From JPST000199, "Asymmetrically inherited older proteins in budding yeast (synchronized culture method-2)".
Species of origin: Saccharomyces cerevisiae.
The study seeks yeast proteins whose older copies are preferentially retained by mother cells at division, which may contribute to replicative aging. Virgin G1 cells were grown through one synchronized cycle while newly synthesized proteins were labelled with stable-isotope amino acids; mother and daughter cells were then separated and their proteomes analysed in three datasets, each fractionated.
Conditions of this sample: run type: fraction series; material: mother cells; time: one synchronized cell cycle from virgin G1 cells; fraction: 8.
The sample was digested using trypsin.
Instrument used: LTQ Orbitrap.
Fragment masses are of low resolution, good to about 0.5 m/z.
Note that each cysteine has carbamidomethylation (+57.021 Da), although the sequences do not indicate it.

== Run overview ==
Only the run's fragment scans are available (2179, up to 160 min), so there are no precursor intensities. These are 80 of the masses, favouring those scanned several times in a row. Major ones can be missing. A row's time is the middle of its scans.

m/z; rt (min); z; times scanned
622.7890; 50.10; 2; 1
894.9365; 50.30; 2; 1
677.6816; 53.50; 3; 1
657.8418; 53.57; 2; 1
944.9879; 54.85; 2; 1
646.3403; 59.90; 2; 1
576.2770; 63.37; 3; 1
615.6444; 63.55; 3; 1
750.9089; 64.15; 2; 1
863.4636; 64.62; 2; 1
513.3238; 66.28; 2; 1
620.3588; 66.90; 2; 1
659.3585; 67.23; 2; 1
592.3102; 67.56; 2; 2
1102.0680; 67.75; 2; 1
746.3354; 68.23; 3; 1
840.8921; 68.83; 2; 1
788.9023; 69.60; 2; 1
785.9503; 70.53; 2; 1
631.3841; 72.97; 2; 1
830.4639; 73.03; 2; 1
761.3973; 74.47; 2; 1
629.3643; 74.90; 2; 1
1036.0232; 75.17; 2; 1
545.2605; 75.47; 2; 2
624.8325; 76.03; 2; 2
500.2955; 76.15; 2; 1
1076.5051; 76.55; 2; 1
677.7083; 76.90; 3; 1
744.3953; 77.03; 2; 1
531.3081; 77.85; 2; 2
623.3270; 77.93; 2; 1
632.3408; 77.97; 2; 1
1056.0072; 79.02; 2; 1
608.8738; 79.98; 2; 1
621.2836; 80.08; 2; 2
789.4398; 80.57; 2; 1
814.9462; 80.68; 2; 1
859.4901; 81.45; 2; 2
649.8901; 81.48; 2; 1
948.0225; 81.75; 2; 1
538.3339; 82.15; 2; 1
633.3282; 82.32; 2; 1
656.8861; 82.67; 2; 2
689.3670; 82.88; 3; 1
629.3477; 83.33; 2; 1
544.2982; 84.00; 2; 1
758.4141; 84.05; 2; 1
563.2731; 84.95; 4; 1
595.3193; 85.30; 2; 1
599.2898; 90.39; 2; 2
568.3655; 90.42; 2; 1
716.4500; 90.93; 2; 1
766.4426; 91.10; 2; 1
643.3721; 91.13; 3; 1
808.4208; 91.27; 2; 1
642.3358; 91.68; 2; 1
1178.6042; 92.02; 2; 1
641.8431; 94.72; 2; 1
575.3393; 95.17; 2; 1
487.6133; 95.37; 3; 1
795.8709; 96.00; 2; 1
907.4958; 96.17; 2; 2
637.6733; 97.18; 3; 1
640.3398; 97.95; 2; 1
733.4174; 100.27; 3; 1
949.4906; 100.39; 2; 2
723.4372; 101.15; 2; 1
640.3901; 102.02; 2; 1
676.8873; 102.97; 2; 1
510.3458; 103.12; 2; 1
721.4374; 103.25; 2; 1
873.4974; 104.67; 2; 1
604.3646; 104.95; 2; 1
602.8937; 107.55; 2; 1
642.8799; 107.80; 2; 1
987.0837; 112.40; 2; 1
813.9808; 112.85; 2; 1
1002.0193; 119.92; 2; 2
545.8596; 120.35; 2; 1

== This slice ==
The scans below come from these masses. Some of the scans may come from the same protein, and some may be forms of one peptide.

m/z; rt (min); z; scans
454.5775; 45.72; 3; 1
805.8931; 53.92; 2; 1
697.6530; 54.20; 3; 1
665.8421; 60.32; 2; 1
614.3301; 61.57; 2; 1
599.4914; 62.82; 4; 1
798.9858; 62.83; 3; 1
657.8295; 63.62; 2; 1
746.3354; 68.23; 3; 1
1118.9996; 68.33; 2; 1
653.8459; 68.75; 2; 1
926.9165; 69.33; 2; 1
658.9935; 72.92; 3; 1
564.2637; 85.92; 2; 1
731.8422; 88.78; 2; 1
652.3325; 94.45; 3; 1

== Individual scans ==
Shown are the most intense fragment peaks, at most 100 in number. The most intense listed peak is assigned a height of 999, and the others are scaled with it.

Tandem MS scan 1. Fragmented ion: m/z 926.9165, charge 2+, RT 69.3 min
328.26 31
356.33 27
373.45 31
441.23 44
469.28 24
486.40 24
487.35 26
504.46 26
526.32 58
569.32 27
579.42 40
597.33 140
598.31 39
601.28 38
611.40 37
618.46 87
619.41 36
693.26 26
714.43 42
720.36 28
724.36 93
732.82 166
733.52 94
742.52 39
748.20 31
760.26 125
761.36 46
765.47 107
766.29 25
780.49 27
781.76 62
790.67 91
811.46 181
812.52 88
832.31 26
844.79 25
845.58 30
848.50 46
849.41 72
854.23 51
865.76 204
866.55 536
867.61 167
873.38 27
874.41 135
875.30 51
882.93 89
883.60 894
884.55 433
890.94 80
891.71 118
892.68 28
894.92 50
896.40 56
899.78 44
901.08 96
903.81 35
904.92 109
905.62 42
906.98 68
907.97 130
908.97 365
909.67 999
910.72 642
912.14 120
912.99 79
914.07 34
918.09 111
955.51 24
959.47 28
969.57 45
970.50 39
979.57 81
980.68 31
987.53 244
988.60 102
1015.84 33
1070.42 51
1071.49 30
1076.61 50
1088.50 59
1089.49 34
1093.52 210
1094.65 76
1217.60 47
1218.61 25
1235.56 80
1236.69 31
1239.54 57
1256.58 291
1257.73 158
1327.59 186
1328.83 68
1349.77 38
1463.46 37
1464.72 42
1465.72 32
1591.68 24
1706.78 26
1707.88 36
Labelled peaks: 504.46 is y4+, 618.46 is y5+, 765.47 is y6+, 866.55 is y7+, 979.57 is y8+, 1093.52 is y9+, 1256.58 is y10+, 1327.59 is y11+, 1464.72 is y12+, 790.67 is y13++, 883.60 is y14++, 526.32 is b4+, 597.33 is b5+, 760.26 is b6+, 874.41 is b7+, 987.53 is b8+, 1088.50 is b9+, 1235.56 is b10+, 1349.77 is b11+, 1591.68 is b13+, 1706.78 is b14+, 487.35 is y4-NH3+, 601.28 is y5-NH3+, 848.50 is y7-H2O+, 849.41 is y7-NH3+, 1076.61 is y9-NH3+, 1239.54 is y10-NH3+, 579.42 is b5-H2O+, 969.57 is b8-H2O+, 1070.42 is b9-H2O+, 1217.60 is b10-H2O+, 569.32 is a5+, 959.47 is a8+, 918.09 is p-H2O++, 598.31 is b5+ iso1, 619.41 is y5+ iso1, 761.36 is b6+ iso1, 766.29 is y6+ iso1, 867.61 is y7+ iso1, 875.30 is b7+ iso1, 980.68 is y8+ iso1, 988.60 is b8+ iso1, 1089.49 is b9+ iso1, 1094.65 is y9+ iso1, 1236.69 is b10+ iso1, 1257.73 is y10+ iso1, 1465.72 is y12+ iso1
Likeliest peptide: SWDHAYNITFNNQDK (almost certain, 99%)

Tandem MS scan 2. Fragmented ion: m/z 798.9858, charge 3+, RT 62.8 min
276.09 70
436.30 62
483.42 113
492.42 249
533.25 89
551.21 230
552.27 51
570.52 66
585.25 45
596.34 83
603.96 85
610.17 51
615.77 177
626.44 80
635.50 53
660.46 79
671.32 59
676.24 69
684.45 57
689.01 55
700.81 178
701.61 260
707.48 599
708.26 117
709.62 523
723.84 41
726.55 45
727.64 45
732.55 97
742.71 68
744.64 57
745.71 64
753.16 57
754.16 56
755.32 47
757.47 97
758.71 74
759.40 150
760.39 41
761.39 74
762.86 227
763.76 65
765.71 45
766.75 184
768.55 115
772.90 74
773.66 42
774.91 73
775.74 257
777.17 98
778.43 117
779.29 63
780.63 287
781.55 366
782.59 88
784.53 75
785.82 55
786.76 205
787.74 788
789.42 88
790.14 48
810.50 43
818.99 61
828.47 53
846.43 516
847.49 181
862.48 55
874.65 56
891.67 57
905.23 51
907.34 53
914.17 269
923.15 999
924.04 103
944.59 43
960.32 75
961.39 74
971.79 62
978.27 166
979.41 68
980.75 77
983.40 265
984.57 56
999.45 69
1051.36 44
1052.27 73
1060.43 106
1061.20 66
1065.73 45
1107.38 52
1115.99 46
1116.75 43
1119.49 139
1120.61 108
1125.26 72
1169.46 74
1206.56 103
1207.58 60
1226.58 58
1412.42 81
Labelled peaks: 596.34 is y5+, 759.40 is y6+, 846.43 is y7+, 983.40 is y8+, 492.42 is y8++, 1169.46 is y9+, 709.62 is y11++, 923.15 is y15++, 615.77 is y15+++, 1060.43 is y17++, 276.09 is b2+, 436.30 is b3+, 551.21 is b4+, 978.27 is b8+, 1226.58 is b10+, 775.74 is b12++, 818.99 is b13++, 828.47 is y7-H2O+, 914.17 is y15-H2O++, 533.25 is b4-H2O+, 552.27 is b4+ iso1, 760.39 is y6+ iso1, 847.49 is y7+ iso1, 979.41 is b8+ iso1, 984.57 is y8+ iso1
Likeliest peptide: CDCDPSKDFTWHSYSCTTK (almost certain, 99%)

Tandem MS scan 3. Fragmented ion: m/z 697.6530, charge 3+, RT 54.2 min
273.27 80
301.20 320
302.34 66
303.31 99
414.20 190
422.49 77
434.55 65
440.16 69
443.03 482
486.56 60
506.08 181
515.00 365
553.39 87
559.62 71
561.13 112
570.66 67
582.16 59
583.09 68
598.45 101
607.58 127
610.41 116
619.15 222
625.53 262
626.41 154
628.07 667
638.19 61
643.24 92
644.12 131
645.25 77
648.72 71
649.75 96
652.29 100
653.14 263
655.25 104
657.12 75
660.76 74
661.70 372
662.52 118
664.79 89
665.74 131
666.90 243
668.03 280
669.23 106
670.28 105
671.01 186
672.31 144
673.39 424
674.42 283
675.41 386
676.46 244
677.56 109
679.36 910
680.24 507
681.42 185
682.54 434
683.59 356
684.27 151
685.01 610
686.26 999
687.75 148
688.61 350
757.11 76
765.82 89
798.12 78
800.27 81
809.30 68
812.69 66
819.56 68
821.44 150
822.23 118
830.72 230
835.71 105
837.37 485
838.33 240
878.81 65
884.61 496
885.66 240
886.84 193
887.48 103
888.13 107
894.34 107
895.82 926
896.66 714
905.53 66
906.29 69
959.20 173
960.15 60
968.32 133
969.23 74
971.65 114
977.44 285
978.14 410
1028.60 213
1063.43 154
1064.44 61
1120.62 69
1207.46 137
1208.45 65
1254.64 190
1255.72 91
Labelled peaks: 422.49 is y3+, 673.39 is y5+, 884.61 is y7+, 443.03 is y7++, 971.65 is y8+, 486.56 is y8++, 1028.60 is y9+, 515.00 is y9++, 1254.64 is y11+, 628.07 is y11++, 765.82 is y13++, 830.72 is y14++, 895.82 is y15++, 977.44 is y16++, 301.20 is b2+, 837.37 is b6+, 1063.43 is b8+, 1120.62 is b9+, 1207.46 is b10+, 653.14 is b11++, 835.71 is b14++, 757.11 is y13-H2O++, 414.20 is b3-H2O+, 672.31 is b5-H2O+, 273.27 is a2+, 561.13 is b4+ or b9++, 838.33 is b6+ iso1, 885.66 is y7+ iso1, 1064.44 is b8+ iso1, 1208.45 is b10+ iso1, 1255.72 is y11+ iso1
Likeliest peptide: HYMEEFPEGSPNNHLQR[+6.0201] (almost certain, 99%)

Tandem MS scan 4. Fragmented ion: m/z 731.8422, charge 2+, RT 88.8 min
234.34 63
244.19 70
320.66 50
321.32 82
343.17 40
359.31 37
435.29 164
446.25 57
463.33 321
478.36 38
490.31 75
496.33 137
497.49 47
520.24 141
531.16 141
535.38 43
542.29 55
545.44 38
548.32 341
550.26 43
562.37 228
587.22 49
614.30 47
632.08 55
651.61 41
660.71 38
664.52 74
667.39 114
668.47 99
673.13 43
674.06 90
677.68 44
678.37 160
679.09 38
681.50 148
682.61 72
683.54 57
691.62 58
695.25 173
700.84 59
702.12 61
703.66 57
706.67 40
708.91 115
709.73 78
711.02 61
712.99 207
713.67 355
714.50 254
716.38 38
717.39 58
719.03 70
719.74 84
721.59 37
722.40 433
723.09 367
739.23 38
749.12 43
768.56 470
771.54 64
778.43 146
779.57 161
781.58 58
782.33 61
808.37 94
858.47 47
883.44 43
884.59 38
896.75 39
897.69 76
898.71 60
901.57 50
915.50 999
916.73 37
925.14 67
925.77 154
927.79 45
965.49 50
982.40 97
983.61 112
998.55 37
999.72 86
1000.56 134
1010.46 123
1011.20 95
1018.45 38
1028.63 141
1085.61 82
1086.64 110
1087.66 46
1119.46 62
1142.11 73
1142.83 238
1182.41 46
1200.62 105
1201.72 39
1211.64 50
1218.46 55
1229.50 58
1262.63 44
Labelled peaks: 681.50 is y6+, 768.56 is y7+, 915.50 is y8+, 1028.63 is y9+, 1142.83 is y10+, 321.32 is b2+, 435.29 is b3+, 548.32 is b4+, 695.25 is b5+, 782.33 is b6+, 664.52 is y6-NH3+, 531.16 is b4-NH3+, 678.37 is b5-NH3+, 520.24 is a4+, 667.39 is a5+, 722.40 is p-H2O++, 682.61 is y6+ iso1
Likeliest peptide: CCNIFSLVNDSK[+6.0201] (almost certain, 99%)

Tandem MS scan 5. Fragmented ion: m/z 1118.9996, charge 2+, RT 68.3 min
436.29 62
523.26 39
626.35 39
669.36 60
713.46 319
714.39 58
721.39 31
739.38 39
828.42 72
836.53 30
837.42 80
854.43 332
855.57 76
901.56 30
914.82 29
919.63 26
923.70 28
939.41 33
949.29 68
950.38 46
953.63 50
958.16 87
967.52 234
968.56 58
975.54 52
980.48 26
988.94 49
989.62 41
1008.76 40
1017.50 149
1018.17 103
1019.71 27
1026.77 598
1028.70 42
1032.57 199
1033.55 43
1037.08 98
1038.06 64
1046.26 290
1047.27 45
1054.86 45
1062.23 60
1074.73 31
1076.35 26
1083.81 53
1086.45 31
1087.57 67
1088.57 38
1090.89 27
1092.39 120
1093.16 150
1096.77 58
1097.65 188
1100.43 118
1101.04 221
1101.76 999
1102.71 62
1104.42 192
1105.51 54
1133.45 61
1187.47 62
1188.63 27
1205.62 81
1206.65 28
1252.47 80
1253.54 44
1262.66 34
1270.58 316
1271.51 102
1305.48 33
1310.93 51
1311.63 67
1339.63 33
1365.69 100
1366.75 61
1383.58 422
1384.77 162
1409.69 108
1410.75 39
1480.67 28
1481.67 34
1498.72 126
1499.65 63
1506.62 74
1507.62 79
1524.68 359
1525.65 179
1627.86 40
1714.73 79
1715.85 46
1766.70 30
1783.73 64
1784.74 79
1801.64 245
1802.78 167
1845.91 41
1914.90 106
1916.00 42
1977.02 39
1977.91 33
Labelled peaks: 626.35 is y5+, 713.46 is y6+, 828.42 is y7+, 975.54 is y8+, 1032.57 is y9+, 1133.45 is y10+, 1270.58 is y11+, 1383.58 is y12+, 1498.72 is y13+, 1627.86 is y14+, 1714.73 is y15+, 1801.64 is y16+, 901.56 is y16++, 1914.90 is y17+, 958.16 is y17++, 1026.77 is y18++, 436.29 is b4+, 523.26 is b5+, 739.38 is b7+, 854.43 is b8+, 967.52 is b9+, 1104.42 is b10+, 1205.62 is b11+, 1262.66 is b12+, 1409.69 is b13+, 1524.68 is b14+, 1845.91 is b17+, 1977.02 is b18+, 1046.26 is b19++, 1365.69 is y12-H2O+, 1480.67 is y13-H2O+, 1481.67 is y13-NH3+, 1783.73 is y16-H2O+, 1784.74 is y16-NH3+, 1017.50 is y18-H2O++, 721.39 is b7-H2O+, 836.53 is b8-H2O+, 837.42 is b8-NH3+, 1086.45 is b10-H2O+, 1087.57 is b10-NH3+, 1506.62 is b14-H2O+, 1507.62 is b14-NH3+, 1037.08 is b19-H2O++, 939.41 is a9+, 714.39 is y6+ iso1, 855.57 is b8+ iso1, 968.56 is b9+ iso1, 1033.55 is y9+ iso1, 1088.57 is b10-NH3+ iso1, 1105.51 is b10+ iso1, 1206.65 is b11+ iso1, 1271.51 is y11+ iso1, 1384.77 is y12+ iso1, 1410.75 is b13+ iso1, 1499.65 is y13+ iso1, 1525.65 is b14+ iso1, 1715.85 is y15+ iso1, 1802.78 is y16+ iso1, 1916.00 is y17+ iso1, 1977.91 is b18+ iso1
Likeliest peptide: NAHISSEDIHTGFDSSFMNK (almost certain, 99%)

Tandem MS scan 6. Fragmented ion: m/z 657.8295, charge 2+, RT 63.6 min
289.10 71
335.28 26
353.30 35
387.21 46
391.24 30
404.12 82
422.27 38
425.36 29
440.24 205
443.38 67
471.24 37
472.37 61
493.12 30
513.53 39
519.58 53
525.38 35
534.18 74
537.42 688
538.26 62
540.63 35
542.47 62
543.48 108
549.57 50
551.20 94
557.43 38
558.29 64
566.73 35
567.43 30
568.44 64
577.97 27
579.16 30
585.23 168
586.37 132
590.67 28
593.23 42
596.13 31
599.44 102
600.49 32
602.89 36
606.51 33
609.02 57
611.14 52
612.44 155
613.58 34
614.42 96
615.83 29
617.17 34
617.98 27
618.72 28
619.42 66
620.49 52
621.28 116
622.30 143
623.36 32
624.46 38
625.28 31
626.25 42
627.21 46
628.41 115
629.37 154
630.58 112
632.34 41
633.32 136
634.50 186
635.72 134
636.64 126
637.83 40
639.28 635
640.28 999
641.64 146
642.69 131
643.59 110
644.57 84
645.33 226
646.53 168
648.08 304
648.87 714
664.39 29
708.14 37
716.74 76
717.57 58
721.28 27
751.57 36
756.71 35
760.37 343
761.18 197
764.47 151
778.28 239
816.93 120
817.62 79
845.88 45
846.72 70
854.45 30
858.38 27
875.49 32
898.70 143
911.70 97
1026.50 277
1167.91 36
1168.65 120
Labelled peaks: 440.24 is y4+, 537.42 is y5+, 764.47 is y7+, 1026.50 is y9+, 289.10 is b2+, 404.12 is b3+, 551.20 is b4+, 664.39 is b5+, 778.28 is b6+, 875.49 is b7+, 1168.65 is b10+, 422.27 is y4-H2O+, 633.32 is y6-H2O+, 534.18 is b4-NH3+, 760.37 is b6-H2O+, 858.38 is b7-NH3+, 648.87 is p-H2O++, 538.26 is y5+ iso1, 761.18 is b6-H2O+ iso1
Likeliest peptide: CQDFINPPPVK (almost certain, 99%)

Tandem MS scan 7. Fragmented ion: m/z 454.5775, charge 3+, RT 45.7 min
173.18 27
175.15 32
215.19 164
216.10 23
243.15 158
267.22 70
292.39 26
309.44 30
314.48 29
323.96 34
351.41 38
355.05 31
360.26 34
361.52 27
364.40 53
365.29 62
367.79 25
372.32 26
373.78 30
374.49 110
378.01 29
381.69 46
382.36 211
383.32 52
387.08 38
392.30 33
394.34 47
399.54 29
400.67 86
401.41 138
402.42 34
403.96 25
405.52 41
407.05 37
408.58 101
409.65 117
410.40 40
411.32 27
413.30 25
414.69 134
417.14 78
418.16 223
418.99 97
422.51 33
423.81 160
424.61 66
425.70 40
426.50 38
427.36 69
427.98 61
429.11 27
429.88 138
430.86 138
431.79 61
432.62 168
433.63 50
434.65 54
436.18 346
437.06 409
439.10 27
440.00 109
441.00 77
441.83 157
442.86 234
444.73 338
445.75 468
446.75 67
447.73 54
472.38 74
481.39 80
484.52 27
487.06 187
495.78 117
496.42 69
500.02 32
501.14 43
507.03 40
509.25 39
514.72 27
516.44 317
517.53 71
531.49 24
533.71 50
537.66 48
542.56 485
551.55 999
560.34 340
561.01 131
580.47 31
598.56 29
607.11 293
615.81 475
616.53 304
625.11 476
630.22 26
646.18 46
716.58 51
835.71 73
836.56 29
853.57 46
Labelled peaks: 175.15 is y1+, 401.41 is y3+, 516.44 is y4+, 716.58 is y6+, 853.57 is y7+, 495.78 is y8++, 560.34 is y9++, 625.11 is y10++, 243.15 is b2+, 372.32 is b3+, 509.25 is b4+, 374.49 is b6++, 423.81 is b7++, 487.06 is y8-H2O++, 215.19 is a2+, 481.39 is b8++ or a4+, 402.42 is y3+ iso1, 517.53 is y4+ iso1
Likeliest peptide: IEEHHTVDIIR (almost certain, 99%)

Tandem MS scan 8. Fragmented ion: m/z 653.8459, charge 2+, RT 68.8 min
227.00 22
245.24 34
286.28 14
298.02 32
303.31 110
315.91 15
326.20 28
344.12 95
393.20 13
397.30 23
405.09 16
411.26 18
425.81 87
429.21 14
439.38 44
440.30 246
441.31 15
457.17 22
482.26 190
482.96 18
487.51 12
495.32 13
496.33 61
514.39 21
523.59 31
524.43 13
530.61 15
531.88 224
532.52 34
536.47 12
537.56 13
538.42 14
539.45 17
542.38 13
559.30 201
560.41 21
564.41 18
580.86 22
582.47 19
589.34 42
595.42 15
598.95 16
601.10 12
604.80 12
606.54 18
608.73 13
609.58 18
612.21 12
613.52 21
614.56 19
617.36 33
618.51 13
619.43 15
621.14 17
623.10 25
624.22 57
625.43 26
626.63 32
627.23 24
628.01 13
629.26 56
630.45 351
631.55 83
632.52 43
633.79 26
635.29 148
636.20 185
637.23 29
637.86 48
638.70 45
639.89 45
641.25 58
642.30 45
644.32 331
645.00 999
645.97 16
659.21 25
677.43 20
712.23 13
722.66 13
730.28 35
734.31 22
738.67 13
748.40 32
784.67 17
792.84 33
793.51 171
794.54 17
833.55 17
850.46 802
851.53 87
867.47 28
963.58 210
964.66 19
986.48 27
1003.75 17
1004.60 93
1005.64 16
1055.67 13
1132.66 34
Labelled peaks: 559.30 is y4+, 630.45 is y5+, 793.51 is y6+, 397.30 is y6++, 850.46 is y7+, 425.81 is y7++, 963.58 is y8+, 482.26 is y8++, 531.88 is y9++, 589.34 is y10++, 245.24 is b2+, 344.12 is b3+, 457.17 is b4+, 514.39 is b5+, 748.40 is b7+, 227.00 is b2-H2O+, 326.20 is b3-H2O+, 439.38 is b4-H2O+, 496.33 is b5-H2O+, 730.28 is b7-H2O+, 645.00 is p-H2O++, 560.41 is y4+ iso1, 631.55 is y5+ iso1, 794.54 is y6+ iso1, 851.53 is y7+ iso1, 964.66 is y8+ iso1
Likeliest peptide: EDVIGYALHQR[+6.0201] (almost certain, 99%)

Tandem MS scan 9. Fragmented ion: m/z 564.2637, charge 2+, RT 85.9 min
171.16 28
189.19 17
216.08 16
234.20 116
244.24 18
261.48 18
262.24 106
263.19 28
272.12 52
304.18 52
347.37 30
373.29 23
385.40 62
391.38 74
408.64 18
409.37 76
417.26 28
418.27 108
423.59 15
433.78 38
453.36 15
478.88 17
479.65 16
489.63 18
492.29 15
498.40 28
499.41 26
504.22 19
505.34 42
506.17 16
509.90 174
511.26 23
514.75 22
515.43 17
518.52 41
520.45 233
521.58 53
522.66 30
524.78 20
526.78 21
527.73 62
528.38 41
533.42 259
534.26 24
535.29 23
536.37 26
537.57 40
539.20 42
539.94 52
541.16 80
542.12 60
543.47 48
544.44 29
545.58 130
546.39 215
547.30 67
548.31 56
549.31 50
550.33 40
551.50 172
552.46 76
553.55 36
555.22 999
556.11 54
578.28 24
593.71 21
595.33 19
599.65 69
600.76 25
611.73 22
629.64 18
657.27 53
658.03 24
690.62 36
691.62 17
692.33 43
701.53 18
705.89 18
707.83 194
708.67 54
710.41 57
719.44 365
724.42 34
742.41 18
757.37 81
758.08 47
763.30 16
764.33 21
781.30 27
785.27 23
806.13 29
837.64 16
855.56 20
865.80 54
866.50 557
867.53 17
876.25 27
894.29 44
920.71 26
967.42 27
Labelled peaks: 347.37 is y3+, 418.27 is y4+, 533.42 is y5+, 719.44 is y6+, 866.50 is y7+, 262.24 is b2+, 409.37 is b3+, 710.41 is b5+, 781.30 is b6+, 692.33 is b5-H2O+, 234.20 is y2+ or a2+, 555.22 is p-H2O++, 534.26 is y5+ iso1, 867.53 is y7+ iso1
Likeliest peptide: CTFWDAISK (almost certain, 99%)

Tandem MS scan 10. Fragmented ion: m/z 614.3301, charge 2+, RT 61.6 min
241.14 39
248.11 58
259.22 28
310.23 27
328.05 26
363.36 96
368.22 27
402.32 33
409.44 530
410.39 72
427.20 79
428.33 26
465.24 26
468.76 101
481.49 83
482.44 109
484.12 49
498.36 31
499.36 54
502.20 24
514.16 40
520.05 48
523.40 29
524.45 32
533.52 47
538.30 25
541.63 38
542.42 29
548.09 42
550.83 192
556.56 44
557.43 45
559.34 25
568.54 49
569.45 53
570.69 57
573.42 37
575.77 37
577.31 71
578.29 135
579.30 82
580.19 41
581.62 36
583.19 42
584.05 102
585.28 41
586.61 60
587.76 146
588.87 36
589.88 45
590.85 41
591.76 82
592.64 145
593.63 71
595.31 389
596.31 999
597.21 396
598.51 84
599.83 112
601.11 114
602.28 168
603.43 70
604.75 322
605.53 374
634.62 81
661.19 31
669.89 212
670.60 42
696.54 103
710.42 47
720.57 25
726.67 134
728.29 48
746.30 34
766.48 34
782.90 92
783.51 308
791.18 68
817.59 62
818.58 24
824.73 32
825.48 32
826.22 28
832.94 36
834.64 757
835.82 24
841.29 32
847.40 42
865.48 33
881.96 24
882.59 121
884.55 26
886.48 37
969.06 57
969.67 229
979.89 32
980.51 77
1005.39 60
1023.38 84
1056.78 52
Labelled peaks: 482.44 is y4+, 595.31 is y5+, 696.54 is y6+, 783.51 is y7+, 882.59 is y8+, 969.67 is y9+, 259.22 is b3+, 766.48 is y7-NH3+, 241.14 is b3-H2O+, 427.20 is b5-H2O+, 605.53 is p-H2O++
Likeliest peptide: NGSSVSTILDTK[+6.0201] (almost certain, 99%)

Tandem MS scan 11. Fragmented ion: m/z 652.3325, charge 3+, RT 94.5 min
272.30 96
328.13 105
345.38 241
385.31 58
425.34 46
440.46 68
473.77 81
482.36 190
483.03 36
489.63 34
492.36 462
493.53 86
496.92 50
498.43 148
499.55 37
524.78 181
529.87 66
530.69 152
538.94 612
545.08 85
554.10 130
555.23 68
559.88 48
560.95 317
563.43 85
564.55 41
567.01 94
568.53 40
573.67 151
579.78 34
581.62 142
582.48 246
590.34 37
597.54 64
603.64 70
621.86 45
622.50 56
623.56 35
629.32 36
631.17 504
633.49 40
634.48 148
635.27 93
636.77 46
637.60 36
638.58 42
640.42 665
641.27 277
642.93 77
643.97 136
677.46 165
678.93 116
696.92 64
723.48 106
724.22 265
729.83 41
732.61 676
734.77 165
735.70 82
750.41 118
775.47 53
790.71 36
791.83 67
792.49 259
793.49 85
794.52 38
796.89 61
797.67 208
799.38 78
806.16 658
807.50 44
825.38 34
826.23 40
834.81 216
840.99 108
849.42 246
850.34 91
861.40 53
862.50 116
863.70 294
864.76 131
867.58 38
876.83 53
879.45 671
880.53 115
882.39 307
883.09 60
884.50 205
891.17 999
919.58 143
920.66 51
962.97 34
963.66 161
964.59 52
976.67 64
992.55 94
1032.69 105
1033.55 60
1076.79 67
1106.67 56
Labelled peaks: 345.38 is y3+, 492.36 is y4+, 563.43 is y5+, 677.46 is y6+, 792.49 is y7+, 879.45 is y8+, 440.46 is y8++, 992.55 is y9+, 496.92 is y9++, 1106.67 is y10+, 554.10 is y10++, 603.64 is y11++, 567.01 is y15+++, 750.41 is b6+, 963.66 is b8+, 482.36 is b8++, 1076.79 is b9+, 538.94 is b9++, 582.48 is b10++, 696.92 is b12++, 732.61 is b13++, 806.16 is b14++, 834.81 is b15++, 891.17 is b16++, 775.47 is y7-NH3+, 631.17 is b11-H2O++, 723.48 is b13-H2O++, 849.42 is b7+ or y15++, 493.53 is y4+ iso1, 564.55 is y5+ iso1, 793.49 is y7+ iso1, 880.53 is y8+ iso1, 964.59 is b8+ iso1
Likeliest peptide: CPHLEIVNLSDNAFGLR (almost certain, 99%)

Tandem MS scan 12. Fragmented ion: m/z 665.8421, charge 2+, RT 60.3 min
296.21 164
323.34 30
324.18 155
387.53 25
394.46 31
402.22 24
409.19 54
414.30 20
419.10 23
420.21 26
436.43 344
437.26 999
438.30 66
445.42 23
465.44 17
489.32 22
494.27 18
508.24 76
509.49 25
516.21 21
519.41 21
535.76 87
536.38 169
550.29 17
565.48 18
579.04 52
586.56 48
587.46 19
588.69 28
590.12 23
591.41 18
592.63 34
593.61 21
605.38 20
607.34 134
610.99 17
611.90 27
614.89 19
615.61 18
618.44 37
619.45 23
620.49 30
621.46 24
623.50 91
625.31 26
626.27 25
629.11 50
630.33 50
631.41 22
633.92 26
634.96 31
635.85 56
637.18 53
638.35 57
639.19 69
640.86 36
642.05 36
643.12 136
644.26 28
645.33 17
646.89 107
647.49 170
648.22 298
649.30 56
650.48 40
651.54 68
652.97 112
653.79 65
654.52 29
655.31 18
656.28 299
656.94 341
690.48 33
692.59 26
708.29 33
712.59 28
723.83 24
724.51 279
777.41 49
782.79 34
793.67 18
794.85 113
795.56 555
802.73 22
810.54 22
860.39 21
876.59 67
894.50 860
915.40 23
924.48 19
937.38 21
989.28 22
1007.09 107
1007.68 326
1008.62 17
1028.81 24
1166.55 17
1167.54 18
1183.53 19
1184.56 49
Labelled peaks: 323.34 is y3+, 394.46 is y4+, 509.49 is y5+, 623.50 is y6+, 724.51 is y7+, 795.56 is y8+, 894.50 is y9+, 1007.68 is y10+, 324.18 is b2+, 437.26 is b3+, 536.38 is b4+, 607.34 is b5+, 708.29 is b6+, 937.38 is b8+, 777.41 is y8-H2O+, 876.59 is y9-H2O+, 690.48 is b6-H2O+, 296.21 is a2+, 409.19 is a3+, 508.24 is a4+, 656.94 is p-H2O++, 438.30 is b3+ iso1
Likeliest peptide: CYIVATNDAGLK[+6.0201] (almost certain, 99%)

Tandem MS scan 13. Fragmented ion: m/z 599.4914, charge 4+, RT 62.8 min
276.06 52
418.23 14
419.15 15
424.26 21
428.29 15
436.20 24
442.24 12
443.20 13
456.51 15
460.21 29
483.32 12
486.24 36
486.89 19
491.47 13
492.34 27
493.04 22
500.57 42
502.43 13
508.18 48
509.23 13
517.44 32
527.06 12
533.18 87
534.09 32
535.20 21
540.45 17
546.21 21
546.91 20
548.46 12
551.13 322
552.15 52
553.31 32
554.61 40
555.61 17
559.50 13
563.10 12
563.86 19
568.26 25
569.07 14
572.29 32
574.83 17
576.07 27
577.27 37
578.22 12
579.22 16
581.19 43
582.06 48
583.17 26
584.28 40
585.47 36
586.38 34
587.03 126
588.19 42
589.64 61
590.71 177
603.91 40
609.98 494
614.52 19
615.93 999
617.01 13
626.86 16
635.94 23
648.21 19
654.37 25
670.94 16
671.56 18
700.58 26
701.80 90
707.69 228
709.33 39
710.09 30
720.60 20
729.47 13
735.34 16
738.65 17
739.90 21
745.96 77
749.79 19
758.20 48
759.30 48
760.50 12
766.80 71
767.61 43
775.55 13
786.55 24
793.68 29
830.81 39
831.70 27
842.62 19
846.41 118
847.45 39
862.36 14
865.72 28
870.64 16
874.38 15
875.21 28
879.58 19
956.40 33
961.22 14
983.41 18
Same neutral mass as scan 2, in a different charge state and at about the same time. Recurring here: that scan's b2+, b3+, b4+, y6+, y7+, y11++ and y15+++.
Labelled peaks: 759.30 is y6+, 846.41 is y7+, 635.94 is y10++, 709.33 is y11++, 615.93 is y15+++, 707.69 is y17+++, 276.06 is b2+, 436.20 is b3+, 551.13 is b4+, 533.18 is b4-H2O+, 609.98 is y15-H2O+++ or y15-NH3+++, 534.09 is b4-H2O+ iso1, 552.15 is b4+ iso1, 847.45 is y7+ iso1
Likeliest peptide: CDCDPSKDFTWHSYSCTTK (almost certain, 99%)

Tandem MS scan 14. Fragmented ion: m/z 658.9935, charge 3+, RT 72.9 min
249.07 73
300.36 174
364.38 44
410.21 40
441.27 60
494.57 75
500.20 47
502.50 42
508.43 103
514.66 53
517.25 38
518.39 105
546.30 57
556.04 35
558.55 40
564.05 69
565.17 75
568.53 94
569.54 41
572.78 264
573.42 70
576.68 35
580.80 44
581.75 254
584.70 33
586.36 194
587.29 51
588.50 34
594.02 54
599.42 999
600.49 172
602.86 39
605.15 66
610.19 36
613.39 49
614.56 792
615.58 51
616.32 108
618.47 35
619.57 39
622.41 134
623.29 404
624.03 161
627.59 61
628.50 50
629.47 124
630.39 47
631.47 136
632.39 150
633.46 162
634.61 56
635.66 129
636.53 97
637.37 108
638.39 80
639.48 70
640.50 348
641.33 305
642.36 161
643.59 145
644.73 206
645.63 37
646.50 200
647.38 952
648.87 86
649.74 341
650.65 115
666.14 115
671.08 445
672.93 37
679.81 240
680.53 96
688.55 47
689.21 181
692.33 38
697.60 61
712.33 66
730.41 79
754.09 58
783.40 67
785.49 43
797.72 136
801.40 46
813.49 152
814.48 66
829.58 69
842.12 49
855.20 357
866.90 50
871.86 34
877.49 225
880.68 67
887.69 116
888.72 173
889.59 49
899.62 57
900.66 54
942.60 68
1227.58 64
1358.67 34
Labelled peaks: 599.42 is y6+, 300.36 is y6++, 712.33 is y7+, 813.49 is y8+, 942.60 is y9+, 633.46 is y11++, 697.60 is y12++, 754.09 is y13++, 797.72 is y14++, 855.20 is y15++, 616.32 is y16+++, 517.25 is b8++, 581.75 is b9++, 632.39 is b10++, 249.07 is b2-H2O+, 692.33 is b6-H2O+, 508.43 is b8-H2O++, 572.78 is b9-H2O++, 623.29 is b10-H2O++, 679.81 is b11-H2O++, 877.49 is b15-H2O++, 600.49 is y6+ iso1, 814.48 is y8+ iso1
Likeliest peptide: EHDSLQHWETIPGLQGK (almost certain, 99%)

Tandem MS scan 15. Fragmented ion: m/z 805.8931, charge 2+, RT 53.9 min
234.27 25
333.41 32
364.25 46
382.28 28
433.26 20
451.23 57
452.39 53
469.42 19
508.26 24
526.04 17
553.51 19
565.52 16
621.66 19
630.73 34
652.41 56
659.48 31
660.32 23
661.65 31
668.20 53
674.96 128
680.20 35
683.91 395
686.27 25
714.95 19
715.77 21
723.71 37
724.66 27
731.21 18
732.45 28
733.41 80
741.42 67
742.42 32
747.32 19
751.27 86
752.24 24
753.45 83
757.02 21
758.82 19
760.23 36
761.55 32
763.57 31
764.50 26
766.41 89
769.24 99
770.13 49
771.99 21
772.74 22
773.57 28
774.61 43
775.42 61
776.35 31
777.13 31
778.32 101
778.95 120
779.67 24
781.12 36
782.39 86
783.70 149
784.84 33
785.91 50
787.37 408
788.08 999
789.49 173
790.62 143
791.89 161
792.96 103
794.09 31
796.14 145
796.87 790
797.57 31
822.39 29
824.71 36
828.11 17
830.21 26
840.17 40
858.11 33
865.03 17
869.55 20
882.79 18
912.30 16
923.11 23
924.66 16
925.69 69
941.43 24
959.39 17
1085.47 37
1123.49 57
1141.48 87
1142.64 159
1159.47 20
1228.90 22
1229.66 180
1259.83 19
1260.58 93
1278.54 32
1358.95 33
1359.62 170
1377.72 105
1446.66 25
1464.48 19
Labelled peaks: 652.41 is y6+, 753.45 is y7+, 925.69 is y9+, 1085.47 is y10+, 1142.64 is y11+, 1229.66 is y12+, 683.91 is y13++, 741.42 is y14++, 382.28 is b3+, 686.27 is b6+, 787.37 is b7+, 959.39 is b9+, 1159.47 is b11+, 674.96 is y13-H2O++, 364.25 is b3-H2O+, 451.23 is b4-H2O+, 508.26 is b5-H2O+, 668.20 is b6-H2O+, 769.24 is b7-H2O+, 840.17 is b8-H2O+, 941.43 is b9-H2O+, 1141.48 is b11-H2O+, 796.87 is p-H2O++, 770.13 is b7-H2O+ iso1
Likeliest peptide: EDHSGCTATSILVSK[+6.0201] (almost certain, 99%)

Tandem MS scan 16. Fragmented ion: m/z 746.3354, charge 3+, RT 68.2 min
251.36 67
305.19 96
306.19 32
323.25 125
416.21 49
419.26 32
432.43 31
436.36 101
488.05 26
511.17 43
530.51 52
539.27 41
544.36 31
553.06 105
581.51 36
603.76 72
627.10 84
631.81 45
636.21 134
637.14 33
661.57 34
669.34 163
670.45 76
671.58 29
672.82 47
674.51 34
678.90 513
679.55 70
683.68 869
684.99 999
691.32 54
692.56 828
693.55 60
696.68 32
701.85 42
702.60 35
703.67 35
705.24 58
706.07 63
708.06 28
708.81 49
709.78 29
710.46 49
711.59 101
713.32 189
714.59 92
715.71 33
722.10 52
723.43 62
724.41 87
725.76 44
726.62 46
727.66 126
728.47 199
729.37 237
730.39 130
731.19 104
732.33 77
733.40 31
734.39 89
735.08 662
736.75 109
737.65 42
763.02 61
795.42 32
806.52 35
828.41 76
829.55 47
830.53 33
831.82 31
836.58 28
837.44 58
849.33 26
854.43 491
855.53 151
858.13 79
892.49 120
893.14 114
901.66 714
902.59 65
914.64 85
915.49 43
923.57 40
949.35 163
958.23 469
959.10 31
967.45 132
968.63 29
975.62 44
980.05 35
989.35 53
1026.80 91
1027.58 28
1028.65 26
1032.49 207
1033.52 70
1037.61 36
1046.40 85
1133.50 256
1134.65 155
Same neutral mass as scan 5, in a different charge state and at about the same time. The peaks in common include scan 5's b19++, y6+, y7+, y9+, y10+, y16++, y17++ and y18++.
Labelled peaks: 539.27 is y4+, 713.32 is y6+, 828.41 is y7+, 1032.49 is y9+, 1133.50 is y10+, 636.21 is y11++, 692.56 is y12++, 901.66 is y16++, 958.23 is y17++, 1026.80 is y18++, 684.99 is y18+++, 323.25 is b3+, 436.36 is b4+, 854.43 is b8+, 967.45 is b9+, 553.06 is b10++, 631.81 is b12++, 1046.40 is b19++, 892.49 is y16-H2O++, 305.19 is b3-H2O+, 419.26 is b4-NH3+, 914.64 is b17-H2O++, 829.55 is y7+ iso1, 855.53 is b8+ iso1, 968.63 is b9+ iso1, 1033.52 is y9+ iso1, 1134.65 is y10+ iso1
Likeliest peptide: NAHISSEDIHTGFDSSFMNK (almost certain, 99%)

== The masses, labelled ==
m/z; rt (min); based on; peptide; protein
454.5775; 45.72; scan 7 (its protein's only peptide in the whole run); IEEHHTVDIIR; TRS33 (rests on one peptide)
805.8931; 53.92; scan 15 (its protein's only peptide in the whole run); EDHSGCTATSILVSK[+6.0201]; PTC2 (rests on one peptide)
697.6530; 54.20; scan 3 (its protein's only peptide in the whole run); HYMEEFPEGSPNNHLQR[+6.0201]; SNP1 (rests on one peptide)
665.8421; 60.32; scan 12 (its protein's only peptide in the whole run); CYIVATNDAGLK[+6.0201]; FCF1 (rests on one peptide)
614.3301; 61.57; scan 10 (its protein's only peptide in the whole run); NGSSVSTILDTK[+6.0201]; MIC10 (rests on one peptide)
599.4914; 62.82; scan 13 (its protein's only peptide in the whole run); CDCDPSKDFTWHSYSCTTK; KTR1 (rests on one peptide)
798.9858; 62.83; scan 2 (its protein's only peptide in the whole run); CDCDPSKDFTWHSYSCTTK; KTR1 (rests on one peptide)
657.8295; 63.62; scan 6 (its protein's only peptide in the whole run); CQDFINPPPVK; SWA2 (rests on one peptide)
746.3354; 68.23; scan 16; NAHISSEDIHTGFDSSFMNK; CDC37
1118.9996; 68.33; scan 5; NAHISSEDIHTGFDSSFMNK; CDC37
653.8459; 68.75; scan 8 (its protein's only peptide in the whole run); EDVIGYALHQR[+6.0201]; BCH1 (rests on one peptide)
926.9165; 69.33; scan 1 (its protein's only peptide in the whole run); SWDHAYNITFNNQDK; RPO31 (rests on one peptide)
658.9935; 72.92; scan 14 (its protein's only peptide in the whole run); EHDSLQHWETIPGLQGK; TES1 (rests on one peptide)
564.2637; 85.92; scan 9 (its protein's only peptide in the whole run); CTFWDAISK; PRP11 (rests on one peptide)
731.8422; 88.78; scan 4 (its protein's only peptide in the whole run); CCNIFSLVNDSK[+6.0201]; YLR108C (rests on one peptide)
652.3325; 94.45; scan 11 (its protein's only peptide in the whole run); CPHLEIVNLSDNAFGLR; RNA1 (rests on one peptide)